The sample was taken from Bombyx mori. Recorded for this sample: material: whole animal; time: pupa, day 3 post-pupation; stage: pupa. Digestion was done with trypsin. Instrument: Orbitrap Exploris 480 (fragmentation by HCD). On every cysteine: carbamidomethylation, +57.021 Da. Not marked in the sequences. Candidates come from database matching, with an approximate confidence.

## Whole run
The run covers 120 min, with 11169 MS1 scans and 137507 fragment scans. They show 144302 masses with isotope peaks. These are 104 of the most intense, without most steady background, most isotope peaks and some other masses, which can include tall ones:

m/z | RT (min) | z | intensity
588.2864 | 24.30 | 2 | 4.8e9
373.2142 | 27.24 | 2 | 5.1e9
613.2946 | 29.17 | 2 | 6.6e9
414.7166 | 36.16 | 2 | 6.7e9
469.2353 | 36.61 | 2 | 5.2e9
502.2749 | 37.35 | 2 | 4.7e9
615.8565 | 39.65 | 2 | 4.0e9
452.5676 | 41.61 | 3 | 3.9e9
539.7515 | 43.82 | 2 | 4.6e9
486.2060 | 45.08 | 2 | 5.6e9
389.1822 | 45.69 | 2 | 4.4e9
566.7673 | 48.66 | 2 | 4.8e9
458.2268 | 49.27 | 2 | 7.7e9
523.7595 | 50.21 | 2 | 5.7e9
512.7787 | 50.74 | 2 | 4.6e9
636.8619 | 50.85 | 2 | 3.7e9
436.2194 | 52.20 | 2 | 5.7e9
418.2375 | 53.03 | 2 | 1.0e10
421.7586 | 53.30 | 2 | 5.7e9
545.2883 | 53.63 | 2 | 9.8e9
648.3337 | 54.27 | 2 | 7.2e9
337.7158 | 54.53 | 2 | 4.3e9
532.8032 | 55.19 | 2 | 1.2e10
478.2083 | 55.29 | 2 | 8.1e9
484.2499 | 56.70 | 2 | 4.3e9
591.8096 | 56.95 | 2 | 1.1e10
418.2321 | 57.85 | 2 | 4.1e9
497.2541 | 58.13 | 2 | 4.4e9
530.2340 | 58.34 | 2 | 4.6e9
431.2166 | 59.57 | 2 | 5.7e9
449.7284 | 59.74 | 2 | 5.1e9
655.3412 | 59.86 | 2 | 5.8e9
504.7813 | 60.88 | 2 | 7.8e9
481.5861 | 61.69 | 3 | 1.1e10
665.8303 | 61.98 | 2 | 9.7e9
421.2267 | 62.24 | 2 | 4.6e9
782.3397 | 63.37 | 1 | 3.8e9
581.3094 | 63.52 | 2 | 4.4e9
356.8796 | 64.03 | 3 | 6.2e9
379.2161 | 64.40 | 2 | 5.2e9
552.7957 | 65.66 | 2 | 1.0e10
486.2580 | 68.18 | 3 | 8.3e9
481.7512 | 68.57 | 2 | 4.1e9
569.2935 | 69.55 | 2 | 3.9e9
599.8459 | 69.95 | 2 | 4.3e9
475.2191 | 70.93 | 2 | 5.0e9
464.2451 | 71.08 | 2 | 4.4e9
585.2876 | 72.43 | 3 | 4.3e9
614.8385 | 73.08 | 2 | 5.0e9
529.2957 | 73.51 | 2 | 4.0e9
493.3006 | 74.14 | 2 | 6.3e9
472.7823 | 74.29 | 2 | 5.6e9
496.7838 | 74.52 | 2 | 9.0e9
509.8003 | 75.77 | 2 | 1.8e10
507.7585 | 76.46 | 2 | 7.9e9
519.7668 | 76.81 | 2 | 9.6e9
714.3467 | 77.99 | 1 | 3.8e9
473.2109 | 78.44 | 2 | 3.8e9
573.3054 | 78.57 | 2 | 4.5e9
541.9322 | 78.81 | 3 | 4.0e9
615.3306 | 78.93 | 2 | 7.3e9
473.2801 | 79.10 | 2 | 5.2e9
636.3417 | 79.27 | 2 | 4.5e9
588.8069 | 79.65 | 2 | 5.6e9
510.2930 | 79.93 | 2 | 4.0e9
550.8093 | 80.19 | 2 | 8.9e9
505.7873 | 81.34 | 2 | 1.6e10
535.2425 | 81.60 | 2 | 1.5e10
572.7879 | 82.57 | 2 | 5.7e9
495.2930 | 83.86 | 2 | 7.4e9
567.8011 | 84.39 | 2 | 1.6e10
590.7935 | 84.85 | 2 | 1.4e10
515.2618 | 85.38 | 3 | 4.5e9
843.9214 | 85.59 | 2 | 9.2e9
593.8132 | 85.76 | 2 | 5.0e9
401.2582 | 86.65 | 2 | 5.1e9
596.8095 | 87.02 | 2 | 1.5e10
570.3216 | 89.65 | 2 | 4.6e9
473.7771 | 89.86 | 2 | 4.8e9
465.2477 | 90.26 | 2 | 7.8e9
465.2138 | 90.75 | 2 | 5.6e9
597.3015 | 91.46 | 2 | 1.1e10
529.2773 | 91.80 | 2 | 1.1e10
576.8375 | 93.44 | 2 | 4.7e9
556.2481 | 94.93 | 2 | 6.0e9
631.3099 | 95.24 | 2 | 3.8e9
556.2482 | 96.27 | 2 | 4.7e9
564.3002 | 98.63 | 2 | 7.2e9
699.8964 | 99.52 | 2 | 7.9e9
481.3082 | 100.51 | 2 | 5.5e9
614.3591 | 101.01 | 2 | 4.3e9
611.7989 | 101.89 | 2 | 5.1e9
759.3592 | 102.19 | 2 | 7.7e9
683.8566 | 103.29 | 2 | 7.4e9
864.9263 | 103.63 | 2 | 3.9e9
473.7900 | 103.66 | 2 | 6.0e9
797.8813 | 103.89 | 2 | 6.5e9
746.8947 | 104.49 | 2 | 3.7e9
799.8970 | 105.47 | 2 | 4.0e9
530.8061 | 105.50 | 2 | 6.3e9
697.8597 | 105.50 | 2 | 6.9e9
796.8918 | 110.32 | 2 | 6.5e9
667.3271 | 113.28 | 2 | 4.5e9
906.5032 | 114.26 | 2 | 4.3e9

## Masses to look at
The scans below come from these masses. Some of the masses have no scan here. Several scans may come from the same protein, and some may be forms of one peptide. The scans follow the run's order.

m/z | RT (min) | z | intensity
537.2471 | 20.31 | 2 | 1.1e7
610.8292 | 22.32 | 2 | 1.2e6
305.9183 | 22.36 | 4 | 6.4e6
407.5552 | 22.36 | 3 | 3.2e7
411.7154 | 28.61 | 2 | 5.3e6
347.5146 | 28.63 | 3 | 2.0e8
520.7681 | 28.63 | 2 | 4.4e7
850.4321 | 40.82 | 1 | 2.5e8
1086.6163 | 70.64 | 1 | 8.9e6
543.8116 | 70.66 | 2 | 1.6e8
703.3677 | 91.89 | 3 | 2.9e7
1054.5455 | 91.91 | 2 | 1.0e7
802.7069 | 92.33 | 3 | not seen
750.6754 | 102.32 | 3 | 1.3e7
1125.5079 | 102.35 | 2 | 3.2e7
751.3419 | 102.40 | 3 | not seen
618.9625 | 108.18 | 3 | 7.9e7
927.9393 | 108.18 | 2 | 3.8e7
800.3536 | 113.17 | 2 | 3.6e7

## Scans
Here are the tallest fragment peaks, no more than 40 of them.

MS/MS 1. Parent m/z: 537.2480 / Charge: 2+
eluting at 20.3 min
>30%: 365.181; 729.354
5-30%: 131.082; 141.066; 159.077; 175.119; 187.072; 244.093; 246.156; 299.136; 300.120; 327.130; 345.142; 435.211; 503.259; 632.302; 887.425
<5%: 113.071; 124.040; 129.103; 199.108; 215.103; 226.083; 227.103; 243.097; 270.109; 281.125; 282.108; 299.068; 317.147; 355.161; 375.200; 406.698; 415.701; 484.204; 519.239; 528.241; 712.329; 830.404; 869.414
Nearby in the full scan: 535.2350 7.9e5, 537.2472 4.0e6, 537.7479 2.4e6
Fragment assignments: {"y1 +R": 175.119, "y2 +A": 246.156, "y3 +E": 375.200, "y4 +Q": 503.259, "y5 +E": 632.302, "y6 +P": 729.354, "y6²⁺": 365.181, "y7 +T": 830.404, "y7²⁺": 415.701, "y8 +G": 887.425, "b2 +GE": 187.072, "b3 +G": 244.093, "b4 +T": 345.142, "y6-NH3": 712.329, "y7-H2O²⁺": 406.698, "y8-H2O": 869.414, "y8-H2O²⁺": 435.211, "b3-H2O": 226.083, "b4-H2O": 327.130, "a2": 159.077, "a4": 317.147, "precursor-H2O²⁺": 528.241, "internal-TP": 199.108, "internal-PE": 227.103, "internal-PEQ": 355.161, "internal-PEQE": 484.204}
Leading candidate: GEGTPEQEAR
Confidence in the match: confident
From: Malic enzyme (100101182, A0A8R2GBT1)

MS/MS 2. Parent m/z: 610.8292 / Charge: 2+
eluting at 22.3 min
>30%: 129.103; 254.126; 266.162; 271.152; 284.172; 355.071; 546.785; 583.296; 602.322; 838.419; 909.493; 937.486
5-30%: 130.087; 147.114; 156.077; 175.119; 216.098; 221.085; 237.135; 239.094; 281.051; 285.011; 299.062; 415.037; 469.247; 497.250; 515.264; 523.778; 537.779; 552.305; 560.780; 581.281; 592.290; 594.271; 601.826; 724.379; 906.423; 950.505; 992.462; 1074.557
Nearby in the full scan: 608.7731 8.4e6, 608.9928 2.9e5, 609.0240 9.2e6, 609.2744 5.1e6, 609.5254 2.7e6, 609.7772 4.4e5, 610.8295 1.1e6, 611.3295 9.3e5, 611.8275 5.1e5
Fragment assignments: {"y1 +K": 147.114, "y2 +H": 284.172, "y9": 950.505, "b2 +NR": 271.152, "b4 +PE": 497.250, "b7 +GGL": 724.379, "b8 +N": 838.419, "b9 +V": 937.486, "b9²⁺": 469.247, "b10 +H": 1074.557, "b10²⁺": 537.779, "y1-H2O": 129.103, "y1-NH3": 130.087, "y2-H2O": 266.162, "b2-NH3": 254.126, "b6-NH3": 594.271, "a9": 909.493, "precursor-H2O²⁺": 601.826, "precursor-NH3²⁺": 602.322, "internal-VH": 237.135}
Leading candidate: NRPEGGLNVHK
Confidence in the match: confident
From: Malic enzyme (100101182, A0A8R2GBT1)

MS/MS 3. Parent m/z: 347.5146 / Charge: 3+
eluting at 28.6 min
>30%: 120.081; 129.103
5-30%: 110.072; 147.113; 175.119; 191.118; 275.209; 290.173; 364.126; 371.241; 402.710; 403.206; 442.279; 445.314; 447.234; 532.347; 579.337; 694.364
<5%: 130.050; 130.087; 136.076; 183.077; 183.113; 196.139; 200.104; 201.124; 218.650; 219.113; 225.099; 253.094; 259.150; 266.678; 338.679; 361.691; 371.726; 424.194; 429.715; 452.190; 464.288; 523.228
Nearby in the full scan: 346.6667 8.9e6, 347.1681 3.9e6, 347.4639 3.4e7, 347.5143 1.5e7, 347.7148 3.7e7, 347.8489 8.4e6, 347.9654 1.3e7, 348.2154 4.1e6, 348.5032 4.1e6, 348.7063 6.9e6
Fragment assignments: {"y1 +R": 175.119, "y3 +PV": 371.241, "y4 +A": 442.279, "y5 +H": 579.337, "y5²⁺": 290.173, "y6 +D": 694.364, "y8²⁺ +AQ": 447.234, "b2 +FA": 219.113, "y6-H2O²⁺": 338.679, "y7-H2O²⁺": 402.710, "y7-NH3²⁺": 403.206, "a2": 191.118, "internal-AQ": 200.104, "internal-DH-CO": 225.099, "internal-DH": 253.094, "internal-AQDH": 452.190, "imm H": 110.072, "imm F": 120.081}
Leading candidate: FAQDHAPVR
Confidence in the match: confident
From: Malic enzyme (100101182, A0A8R2GBT1)

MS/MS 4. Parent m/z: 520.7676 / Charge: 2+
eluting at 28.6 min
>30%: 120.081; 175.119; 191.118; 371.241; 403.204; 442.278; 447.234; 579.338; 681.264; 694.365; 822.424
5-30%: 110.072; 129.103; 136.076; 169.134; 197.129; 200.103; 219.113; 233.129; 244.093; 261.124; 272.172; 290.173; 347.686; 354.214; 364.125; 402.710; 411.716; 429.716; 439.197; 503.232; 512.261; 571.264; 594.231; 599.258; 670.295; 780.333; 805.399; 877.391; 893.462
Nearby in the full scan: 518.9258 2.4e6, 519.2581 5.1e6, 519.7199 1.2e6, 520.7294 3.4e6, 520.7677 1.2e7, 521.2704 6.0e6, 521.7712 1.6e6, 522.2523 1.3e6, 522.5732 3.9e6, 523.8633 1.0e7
Same neutral mass as scan 3, in a different charge state and at about the same time. Recurring here: that scan's b2, y1, y3, y4, y5, y5²⁺, y6 and y8²⁺.
Fragment assignments: {"y1 +R": 175.119, "y3 +PV": 371.241, "y4 +A": 442.278, "y5 +H": 579.338, "y5²⁺": 290.173, "y6 +D": 694.365, "y6²⁺": 347.686, "y7 +Q": 822.424, "y7²⁺": 411.716, "y8 +A": 893.462, "y8²⁺": 447.234, "b2 +FA": 219.113, "b5 +QDH": 599.258, "b6 +A": 670.295, "y3-NH3": 354.214, "y7-NH3": 805.399, "y7-H2O²⁺": 402.710, "y7-NH3²⁺": 403.204, "a2": 191.118, "a5": 571.264, "internal-PV-CO": 169.134, "internal-PV": 197.129, "internal-AQ": 200.103, "internal-QD": 244.093, "imm H": 110.072, "imm F": 120.081}
Leading candidate: FAQDHAPVR
Confidence in the match: confident
From: Malic enzyme (100101182, A0A8R2GBT1)

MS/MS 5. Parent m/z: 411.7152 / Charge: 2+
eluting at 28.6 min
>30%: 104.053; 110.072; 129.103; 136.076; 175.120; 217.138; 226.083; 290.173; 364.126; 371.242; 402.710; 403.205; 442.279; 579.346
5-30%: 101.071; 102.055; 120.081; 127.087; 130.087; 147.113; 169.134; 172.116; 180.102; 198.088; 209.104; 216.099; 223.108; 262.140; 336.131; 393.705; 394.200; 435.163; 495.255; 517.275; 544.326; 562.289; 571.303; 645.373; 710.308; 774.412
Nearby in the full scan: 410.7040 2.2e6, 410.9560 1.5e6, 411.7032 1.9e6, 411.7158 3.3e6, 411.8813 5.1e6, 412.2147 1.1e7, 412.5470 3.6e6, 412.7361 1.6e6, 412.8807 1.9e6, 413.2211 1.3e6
Relative to scan 4, this peptide measures about 218.10 Da lighter. The two peak together, so the shorter may have broken off the longer in the ion source. Shared peaks include scan 4's y1, y3, y4 and y5²⁺.
Fragment assignments: {"y1 +R": 175.120, "y3 +PV": 371.242, "y4 +A": 442.279, "y5²⁺ +H": 290.173, "b2-H2O": 226.083, "b3-NH3": 364.126, "b4-NH3": 435.163, "a1": 101.071, "a2": 216.099, "precursor-H2O²⁺": 402.710, "precursor-NH3²⁺": 403.205, "internal-HA": 209.104, "imm H": 110.072}
Leading candidate: QDHAPVR
Confidence in the match: probable
From: Malic enzyme (100101182, A0A8R2GBT1)

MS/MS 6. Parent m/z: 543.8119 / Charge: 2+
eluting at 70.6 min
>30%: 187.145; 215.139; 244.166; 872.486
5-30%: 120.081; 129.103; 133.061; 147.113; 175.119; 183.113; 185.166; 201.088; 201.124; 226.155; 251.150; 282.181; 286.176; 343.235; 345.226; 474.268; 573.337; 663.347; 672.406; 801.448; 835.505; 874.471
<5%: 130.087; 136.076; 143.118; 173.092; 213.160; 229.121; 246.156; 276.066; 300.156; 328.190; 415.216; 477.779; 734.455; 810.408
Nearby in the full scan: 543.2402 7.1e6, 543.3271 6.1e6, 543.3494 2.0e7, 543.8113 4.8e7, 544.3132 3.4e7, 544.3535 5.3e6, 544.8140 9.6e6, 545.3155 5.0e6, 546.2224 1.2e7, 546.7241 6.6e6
Fragment assignments: {"y1 +R": 175.119, "y2 +A": 246.156, "y3 +V": 345.226, "y4 +E": 474.268, "y5 +V": 573.337, "y6 +V": 672.406, "y7 +E": 801.448, "y8 +A": 872.486, "b2 +TL": 215.139, "b3 +A": 286.176, "b4 +E": 415.216, "y6-NH3²⁺": 328.190, "a2": 187.145, "internal-AE-CO": 173.092, "internal-AE": 201.088, "internal-EV-CO": 201.124, "internal-EV": 229.121, "internal-AEV": 300.156}
Leading candidate: TLAEVVEVAR
Confidence in the match: confident
From: Malic enzyme (100101182, A0A8R2GBT1)

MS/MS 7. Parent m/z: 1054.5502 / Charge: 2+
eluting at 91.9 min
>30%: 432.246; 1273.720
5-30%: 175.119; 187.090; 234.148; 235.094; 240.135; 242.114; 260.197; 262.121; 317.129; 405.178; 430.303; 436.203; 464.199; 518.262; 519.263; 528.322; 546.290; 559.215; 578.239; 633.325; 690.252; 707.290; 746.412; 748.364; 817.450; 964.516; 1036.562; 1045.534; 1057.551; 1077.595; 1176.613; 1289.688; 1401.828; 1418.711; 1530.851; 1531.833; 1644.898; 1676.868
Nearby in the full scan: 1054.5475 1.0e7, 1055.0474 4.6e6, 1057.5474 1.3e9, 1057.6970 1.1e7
Fragment assignments: {"y2 +SK": 234.148, "y4 +PT": 432.246, "y5 +N": 546.290, "y6 +S": 633.325, "y7 +L": 746.412, "y8 +A": 817.450, "y9 +F": 964.516, "y10 +I": 1077.595, "y12 +PV": 1273.720, "y13 +K": 1401.828, "y14 +E": 1530.851, "y15 +N": 1644.898, "b3 +MAN": 317.129, "b4 +F": 464.199, "b5 +N": 578.239, "b6 +E": 707.290, "b15": 1676.868, "b6-NH3": 690.252, "a4": 436.203, "precursor-H2O²⁺": 1045.534, "internal-NF": 262.121, "internal-FNEK": 519.263, "internal-PVIFA": 528.322}
Leading candidate: MANFNEKPVIFALSNPTSK
Confidence in the match: confident
From: Malic enzyme (100101182, A0A8R2GBT1)

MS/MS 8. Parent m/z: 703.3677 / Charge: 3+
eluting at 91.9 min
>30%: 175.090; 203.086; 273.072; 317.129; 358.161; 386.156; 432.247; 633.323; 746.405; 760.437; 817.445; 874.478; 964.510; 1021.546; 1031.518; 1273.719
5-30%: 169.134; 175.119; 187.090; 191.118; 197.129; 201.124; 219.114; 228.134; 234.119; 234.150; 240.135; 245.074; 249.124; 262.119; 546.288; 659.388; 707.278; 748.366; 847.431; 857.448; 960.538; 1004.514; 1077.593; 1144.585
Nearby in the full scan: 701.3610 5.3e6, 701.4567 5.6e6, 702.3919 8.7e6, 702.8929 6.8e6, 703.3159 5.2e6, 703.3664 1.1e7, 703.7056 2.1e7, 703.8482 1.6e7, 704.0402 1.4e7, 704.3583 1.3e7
The same neutral mass as scan 7, at another charge and at about the same time. Recurring here: scan 7's y4, y5, y6, y7, y8, y9, y10 and y12.
Fragment assignments: {"y4": 432.247, "y5 +N": 546.288, "y6 +S": 633.323, "y7 +L": 746.405, "y8 +A": 817.445, "y9 +F": 964.510, "y10 +I": 1077.593, "y12 +PV": 1273.719, "b2 +MA": 203.086, "b3 +N": 317.129, "b6 +FNE": 707.278, "b10": 1144.585, "a2": 175.090, "internal-PV-CO": 169.134, "internal-FA-CO": 191.118, "internal-PV": 197.129, "internal-LS": 201.124, "internal-FA": 219.114, "internal-NF": 262.119}
Leading candidate: MANFNEKPVIFALSNPTSK
Confidence in the match: confident
From: Malic enzyme (100101182, A0A8R2GBT1)

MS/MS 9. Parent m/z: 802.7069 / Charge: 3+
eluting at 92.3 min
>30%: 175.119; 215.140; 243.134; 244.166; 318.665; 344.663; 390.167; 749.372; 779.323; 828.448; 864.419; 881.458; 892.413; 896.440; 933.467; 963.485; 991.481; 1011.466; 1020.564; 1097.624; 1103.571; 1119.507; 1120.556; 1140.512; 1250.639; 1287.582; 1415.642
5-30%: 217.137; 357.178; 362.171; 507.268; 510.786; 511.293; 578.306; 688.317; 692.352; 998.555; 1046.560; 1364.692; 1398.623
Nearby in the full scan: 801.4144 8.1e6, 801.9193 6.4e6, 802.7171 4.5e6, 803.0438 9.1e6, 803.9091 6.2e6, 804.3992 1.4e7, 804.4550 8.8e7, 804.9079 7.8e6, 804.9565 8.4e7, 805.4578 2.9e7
Fragment assignments: {"y1 +R": 175.119, "y4 +NAF": 507.268, "y5 +A": 578.306, "y6 +N": 692.352, "y7 +G": 749.372, "y8 +F": 896.440, "y9 +D": 1011.466, "y10 +E": 1140.512, "y11 +F": 1287.582, "y12 +Q": 1415.642, "b6": 779.323, "b6²⁺": 390.167, "b7 +L": 892.413, "b8 +V": 991.481, "y12-NH3": 1398.623, "a7": 864.419, "a8": 963.485}
Leading candidate: RYGQNCLVQFEDFGNANAFR
Confidence in the match: confident
From: Malic enzyme (100101182, A0A8R2GBT1)

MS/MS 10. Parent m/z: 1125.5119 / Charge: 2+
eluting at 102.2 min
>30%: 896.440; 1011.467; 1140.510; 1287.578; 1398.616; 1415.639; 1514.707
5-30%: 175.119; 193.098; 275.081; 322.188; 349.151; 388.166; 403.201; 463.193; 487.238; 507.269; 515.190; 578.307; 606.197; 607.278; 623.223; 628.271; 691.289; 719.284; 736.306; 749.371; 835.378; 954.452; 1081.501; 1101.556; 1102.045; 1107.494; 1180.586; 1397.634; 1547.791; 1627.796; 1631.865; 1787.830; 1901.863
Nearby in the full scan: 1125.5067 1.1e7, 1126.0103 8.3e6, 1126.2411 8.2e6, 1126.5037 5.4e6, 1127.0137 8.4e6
Relative to scan 9, this peptide measures about 156.09 Da lighter. Recurring here: scan 9's y4, y5, y7, y8, y9, y10, y11 and y12. Moved by the same mass: that scan's b6 to 623.223 (b5 here), b7 to 736.306 (b6 here), b8 to 835.378 (b7 here).
Fragment assignments: {"y1 +R": 175.119, "y2 +F": 322.188, "y4 +NA": 507.269, "y5 +A": 578.307, "y7 +GN": 749.371, "y8 +F": 896.440, "y9 +D": 1011.467, "y10 +E": 1140.510, "y11 +F": 1287.578, "y12 +Q": 1415.639, "y13 +V": 1514.707, "y14 +L": 1627.796, "y15 +C": 1787.830, "y16 +N": 1901.863, "b3 +YGQ": 349.151, "b4 +N": 463.193, "b5 +C": 623.223, "b6 +L": 736.306, "b7 +V": 835.378, "y12-H2O": 1397.634, "y12-NH3": 1398.616, "b5-NH3": 606.197, "b6-NH3": 719.284, "a2": 193.098, "internal-NC": 275.081, "internal-NCL": 388.166, "internal-NCLV": 487.238}
Leading candidate: YGQNCLVQFEDFGNANAFR
Confidence in the match: confident
From: Malic enzyme (100101182, A0A8R2GBT1)

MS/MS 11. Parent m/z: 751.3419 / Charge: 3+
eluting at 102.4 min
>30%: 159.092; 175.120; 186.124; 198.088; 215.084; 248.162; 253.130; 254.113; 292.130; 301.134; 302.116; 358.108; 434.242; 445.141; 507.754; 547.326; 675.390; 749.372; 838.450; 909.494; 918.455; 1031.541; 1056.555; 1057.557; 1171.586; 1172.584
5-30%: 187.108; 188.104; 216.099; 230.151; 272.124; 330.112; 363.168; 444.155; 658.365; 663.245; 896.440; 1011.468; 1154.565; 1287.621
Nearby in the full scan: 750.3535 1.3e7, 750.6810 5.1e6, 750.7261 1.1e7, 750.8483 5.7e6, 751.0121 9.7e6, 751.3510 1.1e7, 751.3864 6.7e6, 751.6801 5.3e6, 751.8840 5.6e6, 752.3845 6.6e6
Fragment assignments: {"y1 +R": 175.120, "y7": 749.372, "y8 +F": 896.440, "y9 +D": 1011.468}
Leading candidate: YGQNCLVQFEDFGNANAFR picked at isotope +2
Confidence in the match: possible
From: Malic enzyme (100101182, A0A8R2GBT1), if the peptide is right

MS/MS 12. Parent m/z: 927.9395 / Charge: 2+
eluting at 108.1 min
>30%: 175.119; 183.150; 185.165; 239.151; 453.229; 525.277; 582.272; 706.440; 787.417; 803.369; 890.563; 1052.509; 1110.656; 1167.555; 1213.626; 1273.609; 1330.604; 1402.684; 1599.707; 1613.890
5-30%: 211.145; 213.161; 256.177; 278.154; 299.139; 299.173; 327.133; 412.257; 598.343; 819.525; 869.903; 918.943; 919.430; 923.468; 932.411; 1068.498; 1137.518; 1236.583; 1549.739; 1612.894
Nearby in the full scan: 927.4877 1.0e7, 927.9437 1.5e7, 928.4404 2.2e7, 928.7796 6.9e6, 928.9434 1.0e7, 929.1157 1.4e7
Fragment assignments: {"y1 +R": 175.119, "y3 +FM": 453.229, "y4 +E": 582.272, "y7 +LLD": 923.468, "y8 +E": 1052.509, "y10 +YD": 1330.604, "y13 +GPD": 1599.707, "b2 +VR": 256.177, "b5 +GPD": 525.277, "b7 +YD": 803.369, "b8 +E": 932.411, "b11 +LLD": 1273.609, "b2-NH3": 239.151, "precursor-H2O²⁺": 918.943, "precursor-NH3²⁺": 919.430}
Leading candidate: VRGPDYDELLDEFMR
Confidence in the match: confident
From: Malic enzyme (100101182, A0A8R2GBT1)

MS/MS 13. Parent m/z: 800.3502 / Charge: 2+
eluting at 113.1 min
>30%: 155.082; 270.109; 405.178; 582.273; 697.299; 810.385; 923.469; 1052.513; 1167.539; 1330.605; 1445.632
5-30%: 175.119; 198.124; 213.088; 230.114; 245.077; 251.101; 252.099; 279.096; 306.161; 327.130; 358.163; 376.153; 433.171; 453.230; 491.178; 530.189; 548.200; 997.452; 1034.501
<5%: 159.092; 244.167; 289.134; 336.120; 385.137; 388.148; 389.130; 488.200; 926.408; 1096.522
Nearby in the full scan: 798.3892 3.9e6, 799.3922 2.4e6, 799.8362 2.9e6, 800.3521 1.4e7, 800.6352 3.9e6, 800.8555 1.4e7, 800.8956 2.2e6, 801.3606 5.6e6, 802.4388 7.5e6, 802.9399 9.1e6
Against scan 12, this peptide measures about 255.18 Da lighter. The peaks in common include scan 12's y1, y3, y4, y7, y8 and y10. Moved by the same mass: that scan's b7 to 548.200 (b5 here).
Fragment assignments: {"y1 +R": 175.119, "y2 +M": 306.161, "y3 +F": 453.230, "y4 +E": 582.273, "y5 +D": 697.299, "y6 +L": 810.385, "y7 +L": 923.469, "y8 +E": 1052.513, "y9 +D": 1167.539, "y10 +Y": 1330.605, "y11 +D": 1445.632, "b2 +GP": 155.082, "b3 +D": 270.109, "b4 +Y": 433.171, "b5 +D": 548.200, "y2-NH3": 289.134, "y8-H2O": 1034.501, "b3-H2O": 252.099, "b5-H2O": 530.189, "a4": 405.178, "internal-PD": 213.088, "internal-DE": 245.077, "internal-DY": 279.096, "internal-DEL": 358.163, "internal-PDY": 376.153, "internal-PDYD": 491.178}
Leading candidate: GPDYDELLDEFMR
Confidence in the match: probable
From: Malic enzyme (100101182, A0A8R2GBT1)
Another precursor seems to contribute: ADSDVPNDILEEQLYNSVVVADYDSAVEK [z=4] - b4 389.130, b5 488.200, y8 926.408, y9 997.452, y10 1096.522

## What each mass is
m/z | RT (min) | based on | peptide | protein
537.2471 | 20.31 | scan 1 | GEGTPEQEAR | Malic enzyme (A0A8R2GBT1)
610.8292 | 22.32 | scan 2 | NRPEGGLNVHK | Malic enzyme (A0A8R2GBT1)
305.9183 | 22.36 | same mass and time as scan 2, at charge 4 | NRPEGGLNVHK | Malic enzyme (A0A8R2GBT1)
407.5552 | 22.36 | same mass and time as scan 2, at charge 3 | NRPEGGLNVHK | Malic enzyme (A0A8R2GBT1)
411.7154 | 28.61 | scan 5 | QDHAPVR | Malic enzyme (A0A8R2GBT1)
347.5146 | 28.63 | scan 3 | FAQDHAPVR | Malic enzyme (A0A8R2GBT1)
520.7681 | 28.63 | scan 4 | FAQDHAPVR | Malic enzyme (A0A8R2GBT1)
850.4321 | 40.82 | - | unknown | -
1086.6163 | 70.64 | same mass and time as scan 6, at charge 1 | TLAEVVEVAR | Malic enzyme (A0A8R2GBT1)
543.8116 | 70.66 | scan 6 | TLAEVVEVAR | Malic enzyme (A0A8R2GBT1)
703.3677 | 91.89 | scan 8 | MANFNEKPVIFALSNPTSK | Malic enzyme (A0A8R2GBT1)
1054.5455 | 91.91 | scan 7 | MANFNEKPVIFALSNPTSK | Malic enzyme (A0A8R2GBT1)
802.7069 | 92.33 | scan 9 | RYGQNCLVQFEDFGNANAFR | Malic enzyme (A0A8R2GBT1)
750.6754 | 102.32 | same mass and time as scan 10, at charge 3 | YGQNCLVQFEDFGNANAFR | Malic enzyme (A0A8R2GBT1)
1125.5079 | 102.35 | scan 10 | YGQNCLVQFEDFGNANAFR | Malic enzyme (A0A8R2GBT1)
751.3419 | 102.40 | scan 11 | YGQNCLVQFEDFGNANAFR picked at isotope +2 (uncertain) | Malic enzyme (A0A8R2GBT1), if the peptide is right
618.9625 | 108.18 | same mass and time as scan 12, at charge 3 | VRGPDYDELLDEFMR | Malic enzyme (A0A8R2GBT1)
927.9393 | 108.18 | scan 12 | VRGPDYDELLDEFMR | Malic enzyme (A0A8R2GBT1)
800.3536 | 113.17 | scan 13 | GPDYDELLDEFMR | Malic enzyme (A0A8R2GBT1)

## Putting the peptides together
- Scans 1, 2, 3, 4, 5, 6, 7, 8, 9, 10, 12 and 13: 10 peptides of Malic enzyme (100101182, A0A8R2GBT1). These scans cover residues 290-304, 309-328, 393-402, 417-427, 430-448 and 470-488 of its 645 residues. Scan 11 may belong here too.